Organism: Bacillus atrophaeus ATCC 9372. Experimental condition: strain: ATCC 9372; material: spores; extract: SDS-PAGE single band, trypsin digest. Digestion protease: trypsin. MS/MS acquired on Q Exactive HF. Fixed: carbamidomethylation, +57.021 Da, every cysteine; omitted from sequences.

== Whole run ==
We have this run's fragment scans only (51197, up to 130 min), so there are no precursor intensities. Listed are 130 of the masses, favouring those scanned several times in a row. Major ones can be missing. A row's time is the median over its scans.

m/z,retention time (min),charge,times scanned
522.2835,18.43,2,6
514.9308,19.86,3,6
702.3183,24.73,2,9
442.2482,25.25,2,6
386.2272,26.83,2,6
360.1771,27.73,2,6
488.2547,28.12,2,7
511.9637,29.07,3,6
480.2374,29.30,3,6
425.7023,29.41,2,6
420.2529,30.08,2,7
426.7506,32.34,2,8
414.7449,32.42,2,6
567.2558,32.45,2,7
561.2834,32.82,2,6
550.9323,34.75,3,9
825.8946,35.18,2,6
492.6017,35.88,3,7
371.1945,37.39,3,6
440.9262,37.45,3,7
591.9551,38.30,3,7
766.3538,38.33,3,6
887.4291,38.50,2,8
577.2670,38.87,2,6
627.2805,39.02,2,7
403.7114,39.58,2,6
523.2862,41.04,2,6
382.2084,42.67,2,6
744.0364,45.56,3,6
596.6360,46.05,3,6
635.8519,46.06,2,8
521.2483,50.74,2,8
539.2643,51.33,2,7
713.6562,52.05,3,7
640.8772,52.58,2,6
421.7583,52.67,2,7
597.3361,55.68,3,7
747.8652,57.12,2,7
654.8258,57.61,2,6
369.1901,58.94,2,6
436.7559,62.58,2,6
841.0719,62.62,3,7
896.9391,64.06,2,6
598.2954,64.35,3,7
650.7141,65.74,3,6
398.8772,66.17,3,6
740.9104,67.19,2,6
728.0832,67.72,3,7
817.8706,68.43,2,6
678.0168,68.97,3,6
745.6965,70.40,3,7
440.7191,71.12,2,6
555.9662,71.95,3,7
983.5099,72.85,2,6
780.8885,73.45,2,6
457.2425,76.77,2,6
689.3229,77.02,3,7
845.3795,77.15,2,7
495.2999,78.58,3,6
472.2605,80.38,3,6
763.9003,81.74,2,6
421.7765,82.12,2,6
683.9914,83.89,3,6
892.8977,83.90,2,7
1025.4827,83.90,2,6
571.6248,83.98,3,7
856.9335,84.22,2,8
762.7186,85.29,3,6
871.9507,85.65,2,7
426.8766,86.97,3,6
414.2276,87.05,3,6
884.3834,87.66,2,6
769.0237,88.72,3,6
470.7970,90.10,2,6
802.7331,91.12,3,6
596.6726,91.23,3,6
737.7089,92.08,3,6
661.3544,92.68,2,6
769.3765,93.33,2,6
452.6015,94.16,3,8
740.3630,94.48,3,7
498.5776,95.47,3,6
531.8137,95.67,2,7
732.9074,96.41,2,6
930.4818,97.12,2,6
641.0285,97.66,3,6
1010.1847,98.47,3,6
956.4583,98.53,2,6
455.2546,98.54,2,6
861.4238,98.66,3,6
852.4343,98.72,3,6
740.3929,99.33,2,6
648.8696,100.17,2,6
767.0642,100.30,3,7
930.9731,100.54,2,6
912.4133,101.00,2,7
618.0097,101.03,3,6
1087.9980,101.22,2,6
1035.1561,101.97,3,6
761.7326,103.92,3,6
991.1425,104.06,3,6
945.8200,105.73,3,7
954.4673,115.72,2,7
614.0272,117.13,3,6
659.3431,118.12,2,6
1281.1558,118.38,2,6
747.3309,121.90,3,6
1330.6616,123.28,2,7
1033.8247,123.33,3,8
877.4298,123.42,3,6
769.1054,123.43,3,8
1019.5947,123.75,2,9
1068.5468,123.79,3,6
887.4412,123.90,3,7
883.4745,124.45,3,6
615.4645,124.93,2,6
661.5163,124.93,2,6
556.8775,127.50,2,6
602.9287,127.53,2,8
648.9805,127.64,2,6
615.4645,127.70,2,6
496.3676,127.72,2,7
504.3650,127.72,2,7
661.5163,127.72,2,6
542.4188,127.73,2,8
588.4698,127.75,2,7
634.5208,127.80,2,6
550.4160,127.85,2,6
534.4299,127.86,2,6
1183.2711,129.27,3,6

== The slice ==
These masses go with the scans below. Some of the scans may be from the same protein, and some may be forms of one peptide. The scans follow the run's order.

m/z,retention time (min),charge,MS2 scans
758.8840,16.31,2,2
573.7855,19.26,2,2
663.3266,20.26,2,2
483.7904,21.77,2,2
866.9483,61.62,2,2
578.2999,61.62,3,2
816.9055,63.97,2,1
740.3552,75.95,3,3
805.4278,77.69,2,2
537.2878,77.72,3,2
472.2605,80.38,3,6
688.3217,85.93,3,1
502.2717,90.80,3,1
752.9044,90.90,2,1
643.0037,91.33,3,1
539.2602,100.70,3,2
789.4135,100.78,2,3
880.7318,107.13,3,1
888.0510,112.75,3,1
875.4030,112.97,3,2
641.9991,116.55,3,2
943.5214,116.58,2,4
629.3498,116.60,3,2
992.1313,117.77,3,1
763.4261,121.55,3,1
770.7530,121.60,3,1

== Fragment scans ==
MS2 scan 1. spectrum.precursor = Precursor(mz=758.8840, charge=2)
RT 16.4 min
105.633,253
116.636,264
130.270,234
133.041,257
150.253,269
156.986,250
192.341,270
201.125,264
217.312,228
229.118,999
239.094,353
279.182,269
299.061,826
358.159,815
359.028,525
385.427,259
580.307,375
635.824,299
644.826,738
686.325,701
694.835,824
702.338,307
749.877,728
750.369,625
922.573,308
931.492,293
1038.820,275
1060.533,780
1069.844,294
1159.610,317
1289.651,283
Assignment: LDEVEEERKGANK
Certainty: strong, 90%
From: Adenylosuccinate synthetase (purA, A0ABM5M3I2)
Peak identities:
931.49 y8
1060.53 y9
1159.61 y10
580.31 y10²⁺
644.83 y11²⁺
702.34 y12²⁺
229.12 b2
358.16 b3
635.82 y11-H2O²⁺
201.13 a2
749.88 parent-H2O²⁺
750.37 parent-NH3²⁺

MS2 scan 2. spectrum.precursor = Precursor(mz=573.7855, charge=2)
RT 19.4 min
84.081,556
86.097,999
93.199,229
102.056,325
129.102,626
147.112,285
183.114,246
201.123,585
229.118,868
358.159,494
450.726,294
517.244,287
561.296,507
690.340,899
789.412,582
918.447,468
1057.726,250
Relative to scan 1, the neutral mass is about 370.20 Da lighter. Shared peaks include scan 1's b2 and b3. Moved by the same mass, divided by the ion's charge: that scan's y8 to 561.30 (y4 here), y9 to 690.34 (y5 here), y10 to 789.41 (y6 here), y12²⁺ to 517.24 (y8²⁺ here).
Assignment: LDEVEEERK
Certainty: very strong, 99%
From: Adenylosuccinate synthetase (purA, A0ABM5M3I2)
Peak identities:
147.11 y1
561.30 y4
690.34 y5
789.41 y6
918.45 y7
517.24 y8²⁺
229.12 b2
358.16 b3
129.10 y1-H2O
450.73 y7-H2O²⁺
201.12 a2
84.08 Imm-K-NH3
86.10 Imm-L/I
102.06 Imm-E

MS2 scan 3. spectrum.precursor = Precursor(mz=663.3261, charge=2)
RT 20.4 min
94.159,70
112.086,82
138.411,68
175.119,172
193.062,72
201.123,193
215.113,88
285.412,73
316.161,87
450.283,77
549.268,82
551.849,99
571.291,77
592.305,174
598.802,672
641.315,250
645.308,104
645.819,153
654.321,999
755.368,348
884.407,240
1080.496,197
Assignment: EVGREYGTTTGR
Certainty: very strong, 99%
From: Adenylosuccinate synthetase (purA, A0ABM5M3I2)
Peak identities:
175.12 y1
592.31 y6
755.37 y7
884.41 y8
549.27 y10²⁺
598.80 y11²⁺
571.29 b5
215.11 y2-NH3
316.16 y3-NH3
1080.50 y10-NH3
201.12 a2
654.32 parent-H2O²⁺
112.09 Imm-R-NH3

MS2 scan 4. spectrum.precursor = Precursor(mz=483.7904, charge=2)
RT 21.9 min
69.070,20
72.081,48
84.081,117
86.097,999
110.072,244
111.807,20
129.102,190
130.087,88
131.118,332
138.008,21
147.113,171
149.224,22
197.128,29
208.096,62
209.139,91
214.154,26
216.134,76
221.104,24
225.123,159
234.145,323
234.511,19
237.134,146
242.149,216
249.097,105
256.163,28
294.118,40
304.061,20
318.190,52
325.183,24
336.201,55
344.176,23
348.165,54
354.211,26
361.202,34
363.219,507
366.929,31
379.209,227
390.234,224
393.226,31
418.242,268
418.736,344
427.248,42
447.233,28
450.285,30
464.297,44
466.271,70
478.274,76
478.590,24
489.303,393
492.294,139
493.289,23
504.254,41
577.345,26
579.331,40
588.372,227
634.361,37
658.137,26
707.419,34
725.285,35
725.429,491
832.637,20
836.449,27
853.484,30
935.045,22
Assignment: IQHVVGVSK
Certainty: very strong, 99%
From: Adenylosuccinate synthetase (purA, A0ABM5M3I2)
Peak identities:
147.11 y1
234.15 y2
390.23 y4
489.30 y5
588.37 y6
725.43 y7
363.22 y7²⁺
853.48 y8
427.25 y8²⁺
242.15 b2
379.21 b3
478.27 b4
577.35 b5
634.36 b6
129.10 y1-H2O
130.09 y1-NH3
216.13 y2-H2O
707.42 y7-H2O
354.21 y7-H2O²⁺
418.24 y8-H2O²⁺
418.74 y8-NH3²⁺
225.12 b2-NH3
361.20 b3-H2O
214.15 a2
450.29 a4
209.14 int. HV-CO
237.13 int. HV
256.16 int. VVG
336.20 int. HVV
393.23 int. HVVG
72.08 Imm-V
84.08 Imm-K-NH3
86.10 Imm-L/I
110.07 Imm-H

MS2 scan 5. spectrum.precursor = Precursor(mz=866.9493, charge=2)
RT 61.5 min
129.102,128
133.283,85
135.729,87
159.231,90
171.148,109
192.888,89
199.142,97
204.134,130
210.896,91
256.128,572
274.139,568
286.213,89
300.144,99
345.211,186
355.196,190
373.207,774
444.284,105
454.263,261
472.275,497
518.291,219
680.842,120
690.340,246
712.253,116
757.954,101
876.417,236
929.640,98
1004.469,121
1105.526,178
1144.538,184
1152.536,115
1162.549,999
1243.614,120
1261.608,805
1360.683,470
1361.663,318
Assignment: SSVVVVGTQWGDEGKGK
Certainty: very strong, 99%
From: Adenylosuccinate synthetase (purA, A0ABM5M3I2)
Peak identities:
204.13 y2
518.29 y5
690.34 y7
876.42 y8
1004.47 y9
1105.53 y10
1162.55 y11
1261.61 y12
1360.68 y13
680.84 y13²⁺
274.14 b3
373.21 b4
472.28 b5
129.10 y1-H2O
1144.54 y11-H2O
1243.61 y12-H2O
256.13 b3-H2O
355.20 b4-H2O
454.26 b5-H2O
345.21 a4
444.28 a5
171.15 int. VV-CO
199.14 int. VV

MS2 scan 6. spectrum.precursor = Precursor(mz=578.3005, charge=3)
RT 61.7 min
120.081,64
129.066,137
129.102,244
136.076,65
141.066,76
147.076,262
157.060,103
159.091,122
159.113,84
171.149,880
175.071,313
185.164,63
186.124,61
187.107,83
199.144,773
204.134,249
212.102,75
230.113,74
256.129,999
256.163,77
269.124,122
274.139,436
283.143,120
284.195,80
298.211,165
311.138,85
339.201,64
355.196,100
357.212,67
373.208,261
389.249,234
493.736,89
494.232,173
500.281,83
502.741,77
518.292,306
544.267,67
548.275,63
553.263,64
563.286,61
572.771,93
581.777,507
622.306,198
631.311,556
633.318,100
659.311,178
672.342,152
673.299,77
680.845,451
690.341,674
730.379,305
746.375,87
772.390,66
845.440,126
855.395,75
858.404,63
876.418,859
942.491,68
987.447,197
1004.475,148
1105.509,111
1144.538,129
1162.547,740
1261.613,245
Same neutral mass as scan 5, in a different charge state and at about the same time. Recurring here: scan 5's y2, y5, y7, y8, y9, y11, y12 and y13²⁺.
Assignment: SSVVVVGTQWGDEGKGK
Certainty: very strong, 99%
From: Adenylosuccinate synthetase (purA, A0ABM5M3I2)
Peak identities:
204.13 y2
389.25 y4
518.29 y5
633.32 y6
690.34 y7
876.42 y8
1004.48 y9
502.74 y9²⁺
553.26 y10²⁺
1162.55 y11
581.78 y11²⁺
1261.61 y12
631.31 y12²⁺
680.85 y13²⁺
730.38 y14²⁺
175.07 b2
274.14 b3
373.21 b4
129.10 y1-H2O
186.12 y2-H2O
187.11 y2-NH3
500.28 y5-H2O
858.40 y8-H2O
987.45 y9-NH3
493.74 y9-H2O²⁺
494.23 y9-NH3²⁺
1144.54 y11-H2O
572.77 y11-H2O²⁺
622.31 y12-H2O²⁺
157.06 b2-H2O
256.13 b3-H2O
355.20 b4-H2O
147.08 a2
171.15 int. VV-CO
199.14 int. VV
212.10 int. TQ-H2O
230.11 int. TQ
256.16 int. VVG
298.21 int. VVV
357.21 int. VVGT
159.09 Imm-W

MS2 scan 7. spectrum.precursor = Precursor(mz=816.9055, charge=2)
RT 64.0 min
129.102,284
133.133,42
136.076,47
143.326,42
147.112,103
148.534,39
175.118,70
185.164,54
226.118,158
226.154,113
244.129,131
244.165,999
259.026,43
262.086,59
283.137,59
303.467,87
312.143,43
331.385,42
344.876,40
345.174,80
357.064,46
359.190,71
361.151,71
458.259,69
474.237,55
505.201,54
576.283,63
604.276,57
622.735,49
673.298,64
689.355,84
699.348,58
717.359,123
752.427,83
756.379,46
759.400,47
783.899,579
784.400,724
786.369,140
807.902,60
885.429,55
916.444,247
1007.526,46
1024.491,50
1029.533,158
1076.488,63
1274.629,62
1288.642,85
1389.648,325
Assignment: DKTCVIGNGMVVDPK
Certainty: very strong, 99%
From: Adenylosuccinate synthetase (purA, A0ABM5M3I2)
Peak identities:
147.11 y1
244.17 y2
359.19 y3
458.26 y4
916.44 y9
1029.53 y10
1288.64 y12
759.40 y14²⁺
244.13 b2
345.17 b3
505.20 b4
604.28 b5
717.36 b6
1076.49 b10
1274.63 b12
1389.65 b13
129.10 y1-H2O
226.15 y2-H2O
226.12 b2-H2O
699.35 b6-H2O
756.38 b7-H2O
576.28 a5
807.90 parent-H2O²⁺
262.09 int. TC
361.15 int. TCV
474.24 int. TCVI

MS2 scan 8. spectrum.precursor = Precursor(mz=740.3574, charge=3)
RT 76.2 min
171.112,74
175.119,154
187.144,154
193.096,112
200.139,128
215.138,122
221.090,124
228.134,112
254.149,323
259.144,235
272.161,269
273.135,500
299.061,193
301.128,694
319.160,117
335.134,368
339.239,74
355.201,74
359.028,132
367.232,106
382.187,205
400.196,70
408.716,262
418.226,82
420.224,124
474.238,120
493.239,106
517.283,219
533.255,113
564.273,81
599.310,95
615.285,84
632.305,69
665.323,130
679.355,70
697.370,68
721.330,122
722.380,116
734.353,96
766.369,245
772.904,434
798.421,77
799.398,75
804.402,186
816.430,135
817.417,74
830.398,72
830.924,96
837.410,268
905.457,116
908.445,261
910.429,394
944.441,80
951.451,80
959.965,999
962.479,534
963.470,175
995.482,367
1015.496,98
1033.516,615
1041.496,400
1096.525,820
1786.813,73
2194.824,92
Assignment: HYVCDTSVVLNDALDEGRR
Certainty: very strong, 99%
From: Adenylosuccinate synthetase (purA, A0ABM5M3I2)
Peak identities:
175.12 y1
517.28 y4
259.14 y4²⁺
632.31 y5
816.43 y7
408.72 y7²⁺
722.38 y13²⁺
772.90 y14²⁺
910.43 y16²⁺
959.97 y17²⁺
1041.50 y18²⁺
301.13 b2
400.20 b3
615.29 y5-NH3
798.42 y7-H2O
799.40 y7-NH3
951.45 y17-NH3²⁺
382.19 b3-H2O
273.14 a2
734.35 parent-H2O³⁺
200.14 int. LN-CO
228.13 int. LN

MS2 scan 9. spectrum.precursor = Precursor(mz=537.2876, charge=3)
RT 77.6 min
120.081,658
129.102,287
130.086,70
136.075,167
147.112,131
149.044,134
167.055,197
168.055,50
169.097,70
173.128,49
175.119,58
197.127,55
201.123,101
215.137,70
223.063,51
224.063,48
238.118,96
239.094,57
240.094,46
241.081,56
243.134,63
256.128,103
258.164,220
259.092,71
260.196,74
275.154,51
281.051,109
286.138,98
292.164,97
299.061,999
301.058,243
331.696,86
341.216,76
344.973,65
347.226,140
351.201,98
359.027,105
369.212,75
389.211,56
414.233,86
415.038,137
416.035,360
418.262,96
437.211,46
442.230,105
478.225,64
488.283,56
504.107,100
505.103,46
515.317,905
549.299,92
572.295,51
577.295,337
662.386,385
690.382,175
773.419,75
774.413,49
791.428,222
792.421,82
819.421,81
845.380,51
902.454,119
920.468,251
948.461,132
Assignment: YKGEVIEEFPASLK
Certainty: very strong, 99%
From: Adenylosuccinate synthetase (purA, A0ABM5M3I2)
Peak identities:
147.11 y1
260.20 y2
347.23 y3
418.26 y4
515.32 y5
258.16 y5²⁺
662.39 y6
331.70 y6²⁺
791.43 y7
920.47 y8
292.16 b2
478.23 b4
577.30 b5
690.38 b6
819.42 b7
948.46 b8
129.10 y1-H2O
130.09 y1-NH3
201.12 y4-NH3²⁺
773.42 y7-H2O
902.45 y8-H2O
549.30 a5
169.10 int. PA
215.14 int. IE-CO
238.12 int. PAS-H2O
241.08 int. EE-H2O
243.13 int. IE
256.13 int. PAS
259.09 int. EE
286.14 int. GEV
369.21 int. PASL
414.23 int. KGEV
120.08 Imm-F
136.08 Imm-Y

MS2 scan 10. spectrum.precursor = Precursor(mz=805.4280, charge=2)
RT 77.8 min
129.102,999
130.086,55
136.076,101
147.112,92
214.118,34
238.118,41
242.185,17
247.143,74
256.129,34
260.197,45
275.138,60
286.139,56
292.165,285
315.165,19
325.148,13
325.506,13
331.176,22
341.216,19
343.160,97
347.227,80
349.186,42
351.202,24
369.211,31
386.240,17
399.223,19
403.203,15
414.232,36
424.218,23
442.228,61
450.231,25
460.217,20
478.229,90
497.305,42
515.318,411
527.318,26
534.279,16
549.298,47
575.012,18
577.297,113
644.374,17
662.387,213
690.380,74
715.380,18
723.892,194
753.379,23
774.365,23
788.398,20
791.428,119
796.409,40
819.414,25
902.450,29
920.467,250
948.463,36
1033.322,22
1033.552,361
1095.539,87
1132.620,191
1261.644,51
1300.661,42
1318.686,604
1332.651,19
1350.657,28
Same neutral mass as scan 9, in a different charge state and at about the same time. Recurring here: scan 9's b8, y1, y2, y3, y5, y6, y7 and y8.
Assignment: YKGEVIEEFPASLK
Certainty: very strong, 99%
From: Adenylosuccinate synthetase (purA, A0ABM5M3I2)
Peak identities:
147.11 y1
260.20 y2
347.23 y3
515.32 y5
662.39 y6
791.43 y7
920.47 y8
1033.55 y9
1132.62 y10
1318.69 y12
723.89 y13²⁺
292.17 b2
349.19 b3
478.23 b4
577.30 b5
690.38 b6
819.41 b7
948.46 b8
1095.54 b9
1350.66 b12
129.10 y1-H2O
130.09 y1-NH3
242.19 y2-H2O
497.31 y5-H2O
644.37 y6-H2O
902.45 y8-H2O
1300.66 y12-H2O
715.38 y13-NH3²⁺
275.14 b2-NH3
331.18 b3-H2O
460.22 b4-H2O
1332.65 b12-H2O
450.23 a4
549.30 a5
238.12 int. PAS-H2O
256.13 int. PAS
286.14 int. GEV
315.17 int. KGE
369.21 int. PASL
399.22 int. GEVI
414.23 int. KGEV
136.08 Imm-Y

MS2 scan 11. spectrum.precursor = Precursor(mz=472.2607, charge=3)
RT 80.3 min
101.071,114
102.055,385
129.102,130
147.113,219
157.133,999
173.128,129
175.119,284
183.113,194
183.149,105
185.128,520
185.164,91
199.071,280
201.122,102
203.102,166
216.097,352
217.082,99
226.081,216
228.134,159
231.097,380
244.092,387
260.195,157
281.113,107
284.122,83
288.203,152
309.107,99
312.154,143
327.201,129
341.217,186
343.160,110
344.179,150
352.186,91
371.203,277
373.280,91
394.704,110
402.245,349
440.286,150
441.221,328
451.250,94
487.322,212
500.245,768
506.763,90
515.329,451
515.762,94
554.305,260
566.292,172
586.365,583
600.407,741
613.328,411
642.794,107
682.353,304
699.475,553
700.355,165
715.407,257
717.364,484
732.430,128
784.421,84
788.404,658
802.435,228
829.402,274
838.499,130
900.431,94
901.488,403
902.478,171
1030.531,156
Assignment: ALVTELAYLHER
Certainty: very strong, 99%
From: Adenylosuccinate synthetase (purA, A0ABM5M3I2)
Peak identities:
175.12 y1
441.22 y3
554.31 y4
717.36 y5
788.40 y6
394.70 y6²⁺
901.49 y7
451.25 y7²⁺
1030.53 y8
515.76 y8²⁺
566.29 y9²⁺
185.13 b2
506.76 y8-H2O²⁺
157.13 a2
344.18 int. TEL
102.06 Imm-E
Apparently also in the isolation window: RVDELSEALNLR/3 at m/z 472.26, with y2 288.20, b3 371.20, y3 402.25, b4 500.25, y4 515.33, y5 586.37, b5 613.33, y6 715.41, y7 802.44, b7 829.40

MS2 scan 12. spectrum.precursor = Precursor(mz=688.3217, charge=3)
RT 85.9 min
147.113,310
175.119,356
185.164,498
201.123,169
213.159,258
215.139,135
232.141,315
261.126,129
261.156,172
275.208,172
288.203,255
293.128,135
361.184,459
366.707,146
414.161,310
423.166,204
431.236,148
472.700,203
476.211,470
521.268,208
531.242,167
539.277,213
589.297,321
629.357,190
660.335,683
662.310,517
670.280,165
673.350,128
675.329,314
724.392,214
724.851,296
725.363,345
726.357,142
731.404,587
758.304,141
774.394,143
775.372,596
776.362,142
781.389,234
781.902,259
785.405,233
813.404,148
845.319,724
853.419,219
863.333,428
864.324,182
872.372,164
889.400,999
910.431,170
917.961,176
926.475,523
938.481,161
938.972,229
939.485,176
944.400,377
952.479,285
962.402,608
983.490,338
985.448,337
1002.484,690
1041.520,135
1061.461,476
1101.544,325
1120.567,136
Compared with scan 8, the neutral mass is about 156.11 Da lighter. Shared peaks include that scan's y1. Moved by the same mass: that scan's y4 to 361.18 (y3 here), y7 to 660.34 (y6 here).
Assignment: HYVCDTSVVLNDALDEGR
Certainty: very strong, 99%
From: Adenylosuccinate synthetase (purA, A0ABM5M3I2)
Peak identities:
175.12 y1
232.14 y2
361.18 y3
476.21 y4
589.30 y5
660.34 y6
775.37 y7
889.40 y8
1002.48 y9
1101.54 y10
863.33 b7
962.40 b8
1061.46 b9
531.24 b9²⁺
872.37 y8-NH3
985.45 y9-NH3
758.30 b6-H2O
845.32 b7-H2O
423.17 b7-H2O²⁺
944.40 b8-H2O
472.70 b8-H2O²⁺
185.16 int. VL-CO
213.16 int. VL

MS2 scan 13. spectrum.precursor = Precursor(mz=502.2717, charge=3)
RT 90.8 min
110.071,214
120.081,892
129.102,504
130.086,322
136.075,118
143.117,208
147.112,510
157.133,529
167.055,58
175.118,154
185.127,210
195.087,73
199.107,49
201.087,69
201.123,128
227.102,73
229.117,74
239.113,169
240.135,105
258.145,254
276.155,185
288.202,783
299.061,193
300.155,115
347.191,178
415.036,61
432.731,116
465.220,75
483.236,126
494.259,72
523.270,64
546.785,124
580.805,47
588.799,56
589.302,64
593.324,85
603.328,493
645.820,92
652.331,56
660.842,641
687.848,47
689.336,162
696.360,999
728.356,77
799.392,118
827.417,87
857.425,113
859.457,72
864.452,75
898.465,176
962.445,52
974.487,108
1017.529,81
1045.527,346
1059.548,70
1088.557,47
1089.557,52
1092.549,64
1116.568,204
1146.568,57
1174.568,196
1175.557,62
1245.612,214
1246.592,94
Assignment: IADLLDRDVFAEK
Certainty: very strong, 99%
From: Adenylosuccinate synthetase (purA, A0ABM5M3I2)
Peak identities:
147.11 y1
276.16 y2
347.19 y3
494.26 y4
593.32 y5
864.45 y7
432.73 y7²⁺
546.79 y9²⁺
603.33 y10²⁺
660.84 y11²⁺
696.36 y12²⁺
185.13 b2
300.16 b3
129.10 y1-H2O
130.09 y1-NH3
258.15 y2-H2O
652.33 y11-NH3²⁺
687.85 y12-NH3²⁺
157.13 a2
201.09 int. AE
201.12 int. DL-CO
229.12 int. DL
120.08 Imm-F

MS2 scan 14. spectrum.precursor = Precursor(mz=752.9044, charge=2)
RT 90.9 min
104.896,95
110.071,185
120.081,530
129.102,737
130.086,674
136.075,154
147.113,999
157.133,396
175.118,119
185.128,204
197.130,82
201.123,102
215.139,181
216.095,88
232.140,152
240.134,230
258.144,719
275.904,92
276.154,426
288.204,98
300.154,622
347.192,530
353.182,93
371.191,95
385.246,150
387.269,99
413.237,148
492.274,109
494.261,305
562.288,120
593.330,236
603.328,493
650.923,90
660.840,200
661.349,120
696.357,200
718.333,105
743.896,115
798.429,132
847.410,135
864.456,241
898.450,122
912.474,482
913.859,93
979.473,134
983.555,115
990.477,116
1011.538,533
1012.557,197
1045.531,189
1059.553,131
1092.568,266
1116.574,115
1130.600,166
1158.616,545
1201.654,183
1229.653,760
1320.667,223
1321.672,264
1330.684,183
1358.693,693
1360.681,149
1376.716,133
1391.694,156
The same neutral mass as scan 13, in a different charge state and at about the same time. Shared peaks include scan 13's y2, y3, y4, y5, y7, y10²⁺, y11²⁺ and y12²⁺.
Assignment: IADLLDRDVFAEK
Certainty: very strong, 99%
From: Adenylosuccinate synthetase (purA, A0ABM5M3I2)
Peak identities:
147.11 y1
276.15 y2
347.19 y3
494.26 y4
593.33 y5
864.46 y7
979.47 y8
1092.57 y9
603.33 y10²⁺
1320.67 y11
660.84 y11²⁺
1391.69 y12
696.36 y12²⁺
185.13 b2
300.15 b3
413.24 b4
912.47 b8
1011.54 b9
1158.62 b10
1229.65 b11
1358.69 b12
129.10 y1-H2O
130.09 y1-NH3
258.14 y2-H2O
157.13 a2
385.25 a4
1201.65 a11
743.90 parent-H2O²⁺
120.08 Imm-F
1321.67 y11 isotope

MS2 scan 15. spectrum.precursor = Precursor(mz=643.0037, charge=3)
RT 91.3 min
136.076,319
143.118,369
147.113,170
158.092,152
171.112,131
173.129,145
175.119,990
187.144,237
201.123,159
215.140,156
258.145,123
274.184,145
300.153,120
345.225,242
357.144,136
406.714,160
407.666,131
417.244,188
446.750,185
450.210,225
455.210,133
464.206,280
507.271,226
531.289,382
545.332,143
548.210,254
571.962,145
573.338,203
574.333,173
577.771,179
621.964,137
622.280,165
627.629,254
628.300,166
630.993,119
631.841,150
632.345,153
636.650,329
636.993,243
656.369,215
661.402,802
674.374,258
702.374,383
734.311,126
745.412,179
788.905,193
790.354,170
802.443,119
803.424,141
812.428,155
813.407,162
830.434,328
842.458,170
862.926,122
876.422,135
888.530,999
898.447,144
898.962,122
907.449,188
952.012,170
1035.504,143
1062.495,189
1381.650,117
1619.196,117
Assignment: IADLLDRDVFAEKLER with an aluminium ion in place of three protons (+23.958 Da) (unlocalised)
Certainty: strong, 90%
From: Adenylosuccinate synthetase (purA, A0ABM5M3I2)
Peak identities:
175.12 y1
417.24 y3
545.33 y4
674.37 y5
745.41 y6
446.75 y7²⁺
631.84 y10²⁺
802.44 y13²⁺
907.45 y15²⁺
1035.50 b9
812.43 b14²⁺
158.09 y1-NH3
656.37 y5-H2O
862.93 y14-H2O²⁺
898.45 y15-H2O²⁺
803.42 b14-H2O²⁺
636.99 parent-H2O³⁺
632.35 y10²⁺ isotope

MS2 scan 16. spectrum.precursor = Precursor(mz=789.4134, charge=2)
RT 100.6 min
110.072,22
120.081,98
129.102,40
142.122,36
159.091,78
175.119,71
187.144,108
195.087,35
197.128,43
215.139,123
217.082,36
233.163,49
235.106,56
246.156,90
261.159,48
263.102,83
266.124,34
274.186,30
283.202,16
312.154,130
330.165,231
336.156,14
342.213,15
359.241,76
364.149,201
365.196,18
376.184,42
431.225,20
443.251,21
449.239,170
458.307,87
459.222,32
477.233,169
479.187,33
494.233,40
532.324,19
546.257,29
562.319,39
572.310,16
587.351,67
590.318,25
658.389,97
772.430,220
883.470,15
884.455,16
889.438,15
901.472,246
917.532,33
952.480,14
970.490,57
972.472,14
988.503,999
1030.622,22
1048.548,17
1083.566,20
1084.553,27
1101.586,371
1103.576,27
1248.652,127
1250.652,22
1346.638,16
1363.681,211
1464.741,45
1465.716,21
Assignment: ITDFLSENAEVIAR
Certainty: very strong, 99%
From: Adenylosuccinate synthetase (purA, A0ABM5M3I2)
Peak identities:
175.12 y1
246.16 y2
359.24 y3
458.31 y4
587.35 y5
658.39 y6
772.43 y7
901.47 y8
988.50 y9
1101.59 y10
1248.65 y11
1363.68 y12
1464.74 y13
215.14 b2
330.17 b3
477.23 b4
590.32 b5
342.21 y3-NH3
970.49 y9-H2O
1084.55 y10-NH3
197.13 b2-H2O
312.15 b3-H2O
459.22 b4-H2O
572.31 b5-H2O
187.14 a2
449.24 a4
562.32 a5
217.08 int. TD
233.16 int. FL-CO
235.11 int. DF-CO
261.16 int. FL
263.10 int. DF
364.15 int. TDF
376.18 int. DFL
120.08 Imm-F

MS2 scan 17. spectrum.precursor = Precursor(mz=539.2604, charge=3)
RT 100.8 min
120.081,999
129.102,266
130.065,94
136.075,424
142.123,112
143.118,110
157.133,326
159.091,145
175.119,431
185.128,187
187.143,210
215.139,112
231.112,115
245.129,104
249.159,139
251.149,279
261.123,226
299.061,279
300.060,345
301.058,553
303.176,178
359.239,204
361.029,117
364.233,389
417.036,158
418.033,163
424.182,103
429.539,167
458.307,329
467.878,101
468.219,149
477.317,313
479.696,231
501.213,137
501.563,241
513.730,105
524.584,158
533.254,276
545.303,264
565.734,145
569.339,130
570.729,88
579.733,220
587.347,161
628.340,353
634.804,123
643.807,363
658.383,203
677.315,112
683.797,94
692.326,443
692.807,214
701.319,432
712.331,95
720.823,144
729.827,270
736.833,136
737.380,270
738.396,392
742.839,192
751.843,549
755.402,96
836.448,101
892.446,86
Relative to scan 16, the neutral mass is about 37.95 Da heavier. Recurring here: scan 16's b2, y1, y3, y4, y5 and y6.
Assignment: ITDFLSENAEVIAR plus a calcium ion in place of two protons (+37.947 Da), site not determined
Certainty: strong, 90%
From: Adenylosuccinate synthetase (purA, A0ABM5M3I2)
Peak identities:
175.12 y1
359.24 y3
458.31 y4
587.35 y5
658.38 y6
513.73 y9²⁺
643.81 y11²⁺
429.54 y11³⁺
701.32 y12²⁺
751.84 y13²⁺
501.56 y13³⁺
215.14 b2
569.34 y5-H2O
755.40 y7-NH3
634.80 y11-H2O²⁺
692.81 y12-NH3²⁺
742.84 y13-H2O²⁺
187.14 a2
533.25 parent-H2O³⁺
120.08 Imm-F

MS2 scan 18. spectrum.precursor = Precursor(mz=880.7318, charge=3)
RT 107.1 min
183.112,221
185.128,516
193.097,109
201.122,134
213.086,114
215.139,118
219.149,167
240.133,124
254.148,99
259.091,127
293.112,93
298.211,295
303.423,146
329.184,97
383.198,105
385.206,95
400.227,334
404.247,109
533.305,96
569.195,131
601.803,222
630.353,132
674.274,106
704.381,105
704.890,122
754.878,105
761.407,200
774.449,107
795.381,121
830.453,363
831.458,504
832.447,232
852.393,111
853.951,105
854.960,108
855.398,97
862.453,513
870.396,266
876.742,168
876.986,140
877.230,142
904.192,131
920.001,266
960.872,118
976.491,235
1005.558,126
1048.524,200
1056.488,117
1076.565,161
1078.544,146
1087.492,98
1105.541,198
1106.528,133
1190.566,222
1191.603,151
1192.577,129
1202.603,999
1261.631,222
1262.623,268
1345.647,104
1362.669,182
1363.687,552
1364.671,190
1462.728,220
Assignment: ALAECEPVYEEM[+15.9949]PGWTEDITGVK
Certainty: strong, 90%
From: Adenylosuccinate synthetase (purA, A0ABM5M3I2)
Peak identities:
404.25 y4
761.41 y7
862.45 y8
1048.52 y9
1105.54 y10
1202.60 y11
601.80 y11²⁺
185.13 b2
385.21 b4
674.27 b6
870.40 b8
852.39 b8-H2O

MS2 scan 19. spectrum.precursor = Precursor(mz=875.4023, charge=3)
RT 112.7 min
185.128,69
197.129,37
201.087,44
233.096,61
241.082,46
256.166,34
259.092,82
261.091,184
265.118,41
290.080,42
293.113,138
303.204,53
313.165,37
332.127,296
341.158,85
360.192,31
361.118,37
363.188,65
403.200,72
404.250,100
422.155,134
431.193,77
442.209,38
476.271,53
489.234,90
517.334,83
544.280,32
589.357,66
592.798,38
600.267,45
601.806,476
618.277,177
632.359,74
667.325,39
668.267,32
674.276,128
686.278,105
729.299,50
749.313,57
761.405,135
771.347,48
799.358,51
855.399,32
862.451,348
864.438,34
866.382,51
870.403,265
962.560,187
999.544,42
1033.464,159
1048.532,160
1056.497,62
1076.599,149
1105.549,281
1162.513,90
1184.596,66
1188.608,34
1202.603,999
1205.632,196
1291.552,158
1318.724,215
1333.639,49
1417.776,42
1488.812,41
Compared with scan 18, the neutral mass is about 15.99 Da lighter. Recurring here: that scan's b8, y4, y7, y8, y9, y10, y11 and y11²⁺.
Assignment: ALAECEPVYEEMPGWTEDITGVK
Certainty: very strong, 99%
From: Adenylosuccinate synthetase (purA, A0ABM5M3I2)
Peak identities:
303.20 y3
404.25 y4
517.33 y5
632.36 y6
761.41 y7
862.45 y8
1048.53 y9
1105.55 y10
1202.60 y11
601.81 y11²⁺
1333.64 y12
667.33 y12²⁺
185.13 b2
256.17 b3
674.28 b6
870.40 b8
1033.46 b9
1162.51 b10
1291.55 b11
544.28 y10-H2O²⁺
1184.60 y11-H2O
592.80 y11-H2O²⁺
197.13 int. PV
201.09 int. AE
233.10 int. EM-CO
241.08 int. EE-H2O
259.09 int. EE
261.09 int. EM
265.12 int. YE-CO
290.08 int. EC
293.11 int. YE
341.16 int. PGW
360.19 int. PVY
361.12 int. AEC
422.16 int. YEE
442.21 int. PGWT
489.23 int. EPVY
618.28 int. PVYEE
686.28 int. PGWTED
749.31 int. PVYEEM

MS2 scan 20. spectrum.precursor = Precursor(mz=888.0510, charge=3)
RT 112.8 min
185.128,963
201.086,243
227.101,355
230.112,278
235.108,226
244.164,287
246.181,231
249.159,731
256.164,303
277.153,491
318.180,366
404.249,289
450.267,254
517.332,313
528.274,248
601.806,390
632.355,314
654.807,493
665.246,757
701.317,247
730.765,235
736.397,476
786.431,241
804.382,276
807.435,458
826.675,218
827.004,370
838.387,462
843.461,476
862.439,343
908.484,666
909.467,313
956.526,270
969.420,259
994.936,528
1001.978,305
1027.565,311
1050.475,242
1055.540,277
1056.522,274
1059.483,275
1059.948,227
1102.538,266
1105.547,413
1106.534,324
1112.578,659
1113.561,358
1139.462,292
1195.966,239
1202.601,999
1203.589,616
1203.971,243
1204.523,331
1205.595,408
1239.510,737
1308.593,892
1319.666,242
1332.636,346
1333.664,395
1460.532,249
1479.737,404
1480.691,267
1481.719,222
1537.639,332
Against scan 19, this peptide measures about 37.95 Da heavier. Shared peaks include scan 19's b3, y4, y5, y6, y8, y10, y11 and y11²⁺.
Assignment: ALAECEPVYEEMPGWTEDITGVK plus a calcium ion in place of two protons (+37.947 Da), site not determined
Certainty: strong, 90%
From: Adenylosuccinate synthetase (purA, A0ABM5M3I2)
Peak identities:
246.18 y2
404.25 y4
517.33 y5
632.36 y6
862.44 y8
1105.55 y10
1202.60 y11
601.81 y11²⁺
994.94 y17²⁺
1139.46 y19²⁺
1203.97 y20²⁺
1239.51 y21²⁺
826.68 y21³⁺
185.13 b2
256.16 b3
1460.53 b12
827.00 y21³⁺ isotope

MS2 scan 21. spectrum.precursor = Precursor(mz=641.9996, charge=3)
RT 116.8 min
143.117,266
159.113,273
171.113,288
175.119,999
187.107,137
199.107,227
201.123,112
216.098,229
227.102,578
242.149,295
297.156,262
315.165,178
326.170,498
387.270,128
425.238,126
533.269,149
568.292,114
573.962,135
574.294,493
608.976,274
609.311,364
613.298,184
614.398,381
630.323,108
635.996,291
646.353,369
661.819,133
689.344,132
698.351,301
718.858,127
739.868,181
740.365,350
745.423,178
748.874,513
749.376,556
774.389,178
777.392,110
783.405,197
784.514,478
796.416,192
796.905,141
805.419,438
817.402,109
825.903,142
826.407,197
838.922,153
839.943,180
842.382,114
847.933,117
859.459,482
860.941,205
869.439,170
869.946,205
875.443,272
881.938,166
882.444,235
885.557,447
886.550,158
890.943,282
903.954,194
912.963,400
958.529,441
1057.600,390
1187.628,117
Assignment: no peptide assigned

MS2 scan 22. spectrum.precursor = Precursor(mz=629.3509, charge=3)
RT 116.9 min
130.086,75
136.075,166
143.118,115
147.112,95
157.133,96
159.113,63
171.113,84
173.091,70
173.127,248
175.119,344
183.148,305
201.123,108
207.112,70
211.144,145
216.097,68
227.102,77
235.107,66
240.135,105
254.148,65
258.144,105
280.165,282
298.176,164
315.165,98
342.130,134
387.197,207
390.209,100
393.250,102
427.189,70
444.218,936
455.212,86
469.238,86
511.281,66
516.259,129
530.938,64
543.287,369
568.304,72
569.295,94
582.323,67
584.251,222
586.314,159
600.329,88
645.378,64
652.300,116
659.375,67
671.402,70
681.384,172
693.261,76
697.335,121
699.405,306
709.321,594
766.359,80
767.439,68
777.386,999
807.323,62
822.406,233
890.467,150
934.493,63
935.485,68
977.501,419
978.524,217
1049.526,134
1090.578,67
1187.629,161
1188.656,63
Assignment: VSQLTGIPLSIFSVGPDR
Certainty: very strong, 99%
From: Adenylosuccinate synthetase (purA, A0ABM5M3I2)
Peak identities:
175.12 y1
387.20 y3
444.22 y4
543.29 y5
777.39 y7
890.47 y8
977.50 y9
1090.58 y10
1187.63 y11
315.17 b3
586.31 b6
699.41 b7
427.19 y4-NH3
511.28 b5-H2O
568.30 b6-H2O
569.30 b6-NH3
681.38 b7-H2O
159.11 a2
671.40 a7
173.13 int. LS-CO
183.15 int. IP-CO
201.12 int. LS
207.11 int. FS-CO
211.14 int. IP
216.10 int. SQ
235.11 int. FS
254.15 int. VGP
280.17 int. PLS-H2O
298.18 int. PLS
Apparently also in the isolation window: GLSIPEDLEIIGFDNTR/3 at m/z 630.33, with b2 171.11, b3 258.14, y3 390.21, y5 652.30, y6 709.32, y7 822.41, y8 935.49

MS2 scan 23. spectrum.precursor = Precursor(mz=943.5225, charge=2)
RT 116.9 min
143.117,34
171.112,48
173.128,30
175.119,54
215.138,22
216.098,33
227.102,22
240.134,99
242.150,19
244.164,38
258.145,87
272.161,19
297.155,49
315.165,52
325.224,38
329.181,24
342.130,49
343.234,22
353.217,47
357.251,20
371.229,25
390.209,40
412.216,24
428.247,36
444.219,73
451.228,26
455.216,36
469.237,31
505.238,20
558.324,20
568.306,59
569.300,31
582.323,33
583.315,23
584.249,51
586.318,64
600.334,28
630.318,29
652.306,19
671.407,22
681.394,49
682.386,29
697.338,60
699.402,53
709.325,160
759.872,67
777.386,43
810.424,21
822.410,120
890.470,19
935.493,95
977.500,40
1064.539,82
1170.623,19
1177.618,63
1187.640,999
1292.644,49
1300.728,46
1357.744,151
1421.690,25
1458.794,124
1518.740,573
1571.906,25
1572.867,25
The same neutral mass as scan 22, at another charge and at about the same time. Recurring here: scan 22's b6, b7, y1, y4, y7, y8, y9 and y11.
Assignment: VSQLTGIPLSIFSVGPDR
Certainty: very strong, 99%
From: Adenylosuccinate synthetase (purA, A0ABM5M3I2)
Peak identities:
175.12 y1
444.22 y4
630.32 y6
777.39 y7
890.47 y8
977.50 y9
1187.64 y11
1300.73 y12
1357.74 y13
1458.79 y14
315.17 b3
428.25 b4
586.32 b6
699.40 b7
1170.62 y11-NH3
297.16 b3-H2O
568.31 b6-H2O
681.39 b7-H2O
558.32 a6
671.41 a7
143.12 int. GI-CO
171.11 int. GI
215.14 int. LT
216.10 int. SQ
242.15 int. QL
272.16 int. LTG
329.18 int. SQL

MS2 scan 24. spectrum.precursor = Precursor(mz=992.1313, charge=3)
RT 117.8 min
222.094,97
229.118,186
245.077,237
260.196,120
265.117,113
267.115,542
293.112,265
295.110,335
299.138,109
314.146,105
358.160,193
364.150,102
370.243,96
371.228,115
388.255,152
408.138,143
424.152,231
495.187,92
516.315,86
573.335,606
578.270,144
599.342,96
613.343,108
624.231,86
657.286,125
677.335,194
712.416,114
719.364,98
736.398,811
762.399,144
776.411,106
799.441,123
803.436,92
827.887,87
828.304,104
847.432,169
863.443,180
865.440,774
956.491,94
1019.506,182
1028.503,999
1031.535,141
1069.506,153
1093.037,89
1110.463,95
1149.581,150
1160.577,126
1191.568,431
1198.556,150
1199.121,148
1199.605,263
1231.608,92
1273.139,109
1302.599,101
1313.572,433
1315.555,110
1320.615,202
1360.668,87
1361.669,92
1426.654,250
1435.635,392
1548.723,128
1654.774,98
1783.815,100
Assignment: MYEAEGFKIEDILDEYYEYGQQIK
Certainty: very strong, 99%
From: Adenylosuccinate synthetase (purA, A0ABM5M3I2)
Peak identities:
260.20 y2
388.26 y3
516.32 y4
573.34 y5
736.40 y6
865.44 y7
1028.50 y8
1191.57 y9
1320.62 y10
1435.64 y11
1548.72 y12
295.11 b2
424.15 b3
495.19 b4
624.23 b5
1069.51 b9
1198.56 b10
1313.57 b11
657.29 b11²⁺
1426.65 b12
1654.77 b14
827.89 b14²⁺
1783.82 b15
370.24 y3-H2O
371.23 y3-NH3
719.36 y6-NH3
847.43 y7-H2O
1302.60 y10-H2O
267.12 a2
229.12 int. DI
245.08 int. ED
265.12 int. YE-CO
293.11 int. YE
314.15 int. GQQ
358.16 int. IED
364.15 int. YEA
408.14 int. DEY

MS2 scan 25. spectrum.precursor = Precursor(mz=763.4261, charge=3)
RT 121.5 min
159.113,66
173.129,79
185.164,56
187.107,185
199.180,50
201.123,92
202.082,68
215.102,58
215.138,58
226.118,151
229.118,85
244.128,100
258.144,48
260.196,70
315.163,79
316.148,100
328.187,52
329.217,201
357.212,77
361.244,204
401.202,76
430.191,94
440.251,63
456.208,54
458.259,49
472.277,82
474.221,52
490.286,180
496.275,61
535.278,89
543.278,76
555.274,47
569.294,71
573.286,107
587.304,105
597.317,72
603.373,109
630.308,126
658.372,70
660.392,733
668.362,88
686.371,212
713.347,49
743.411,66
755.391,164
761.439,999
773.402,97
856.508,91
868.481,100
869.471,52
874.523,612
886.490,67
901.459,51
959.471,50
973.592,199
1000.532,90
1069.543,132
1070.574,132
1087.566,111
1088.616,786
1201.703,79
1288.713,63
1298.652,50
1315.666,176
Assignment: VSGITDLSLNSIDVLTGIETLK
Certainty: very strong, 99%
From: Adenylosuccinate synthetase (purA, A0ABM5M3I2)
Peak identities:
260.20 y2
361.24 y3
490.29 y4
603.37 y5
660.39 y6
761.44 y7
874.52 y8
973.59 y9
1088.62 y10
1201.70 y11
187.11 b2
244.13 b3
357.21 b4
458.26 b5
573.29 b6
686.37 b7
773.40 b8
886.49 b9
1000.53 b10
1087.57 b11
1315.67 b13
472.28 y4-H2O
856.51 y8-H2O
226.12 b3-H2O
440.25 b5-H2O
555.27 b6-H2O
668.36 b7-H2O
755.39 b8-H2O
868.48 b9-H2O
1069.54 b11-H2O
1298.65 b13-NH3
159.11 a2
329.22 a4
658.37 a7
173.13 int. LS-CO
201.12 int. LS
202.08 int. NS
215.10 int. DV
215.14 int. IT
229.12 int. DL
258.14 int. SGI
315.16 int. SLN
316.15 int. DLS
328.19 int. IDV
401.20 int. TGIE
430.19 int. NSID

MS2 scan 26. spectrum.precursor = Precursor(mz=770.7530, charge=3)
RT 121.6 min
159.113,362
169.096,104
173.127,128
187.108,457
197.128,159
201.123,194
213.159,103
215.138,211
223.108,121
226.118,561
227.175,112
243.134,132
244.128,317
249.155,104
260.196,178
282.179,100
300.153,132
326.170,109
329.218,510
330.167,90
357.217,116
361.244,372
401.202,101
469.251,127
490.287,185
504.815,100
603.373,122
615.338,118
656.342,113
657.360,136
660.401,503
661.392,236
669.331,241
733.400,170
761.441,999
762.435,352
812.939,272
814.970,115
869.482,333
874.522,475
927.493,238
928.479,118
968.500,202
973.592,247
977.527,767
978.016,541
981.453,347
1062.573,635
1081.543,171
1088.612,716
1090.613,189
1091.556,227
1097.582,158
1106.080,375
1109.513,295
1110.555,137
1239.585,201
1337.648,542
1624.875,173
Compared with scan 25, the neutral mass is about 21.98 Da heavier. Recurring here: that scan's y2, y3, y4, y5, y6, y7, y8 and y9. Moved by the same mass: that scan's b13 to 1337.65.
Assignment: VSGITDLSLNSIDVLTGIETLK with a sodium ion in place of a proton (+21.982 Da); the site is not settled
Certainty: strong, 90%
From: Adenylosuccinate synthetase (purA, A0ABM5M3I2)
Peak identities:
260.20 y2
361.24 y3
490.29 y4
603.37 y5
660.40 y6
761.44 y7
874.52 y8
973.59 y9
1624.88 y15
812.94 y15²⁺
869.48 y16²⁺
977.53 y18²⁺
1062.57 y20²⁺
1106.08 y21²⁺
187.11 b2
244.13 b3
357.22 b4
1337.65 b13
1097.58 y21-NH3²⁺
169.10 b2-H2O
226.12 b3-H2O
159.11 a2
329.22 a4
173.13 int. LS-CO
197.13 int. IT-H2O
201.12 int. LS
213.16 int. VL
215.14 int. IT
243.13 int. IE
300.15 int. GIE
330.17 int. ITD
401.20 int. TGIE

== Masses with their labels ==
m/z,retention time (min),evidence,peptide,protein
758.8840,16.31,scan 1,LDEVEEERKGANK,purA
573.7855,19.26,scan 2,LDEVEEERK,purA
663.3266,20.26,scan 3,EVGREYGTTTGR,purA
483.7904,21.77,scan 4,IQHVVGVSK,purA
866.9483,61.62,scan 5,SSVVVVGTQWGDEGKGK,purA
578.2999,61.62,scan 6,SSVVVVGTQWGDEGKGK,purA
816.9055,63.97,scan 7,DKTCVIGNGMVVDPK,purA
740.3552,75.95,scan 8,HYVCDTSVVLNDALDEGRR,purA
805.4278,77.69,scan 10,YKGEVIEEFPASLK,purA
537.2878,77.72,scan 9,YKGEVIEEFPASLK,purA
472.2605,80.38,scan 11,ALVTELAYLHER,purA
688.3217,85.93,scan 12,HYVCDTSVVLNDALDEGR,purA
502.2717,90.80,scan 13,IADLLDRDVFAEK,purA
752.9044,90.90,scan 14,IADLLDRDVFAEK,purA
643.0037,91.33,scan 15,IADLLDRDVFAEKLER + an aluminium ion in place of three protons (+23.958 Da) (site open),purA
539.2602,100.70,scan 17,ITDFLSENAEVIAR + a calcium ion in place of two protons (+37.947 Da) (site open),purA
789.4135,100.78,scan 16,ITDFLSENAEVIAR,purA
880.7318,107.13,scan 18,ALAECEPVYEEM[+15.9949]PGWTEDITGVK,purA
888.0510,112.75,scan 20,"ALAECEPVYEEMPGWTEDITGVK, carrying a calcium ion in place of two protons (+37.947 Da) at an undetermined site",purA
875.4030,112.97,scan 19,ALAECEPVYEEMPGWTEDITGVK,purA
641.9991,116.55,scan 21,not assigned,-
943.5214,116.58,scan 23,VSQLTGIPLSIFSVGPDR,purA
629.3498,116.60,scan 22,VSQLTGIPLSIFSVGPDR,purA
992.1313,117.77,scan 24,MYEAEGFKIEDILDEYYEYGQQIK,purA
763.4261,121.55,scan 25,VSGITDLSLNSIDVLTGIETLK,purA
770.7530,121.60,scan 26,"VSGITDLSLNSIDVLTGIETLK and a sodium ion in place of a proton (+21.982 Da), position not fixed by the fragments",purA

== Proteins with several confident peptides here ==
- Scans 1, 2, 3, 4, 5, 6, 7, 8, 9, 10, 11, 12, 13, 14, 15, 16, 17, 18, 19, 20, 22, 23, 24, 25 and 26: 17 peptides of Adenylosuccinate synthetase (purA, A0ABM5M3I2). These scans cover residues 2-32, 63-89, 112-124, 147-162, 174-216, 258-266, 291-302, 320-341, 348-384 and 400-417 of its 430 residues.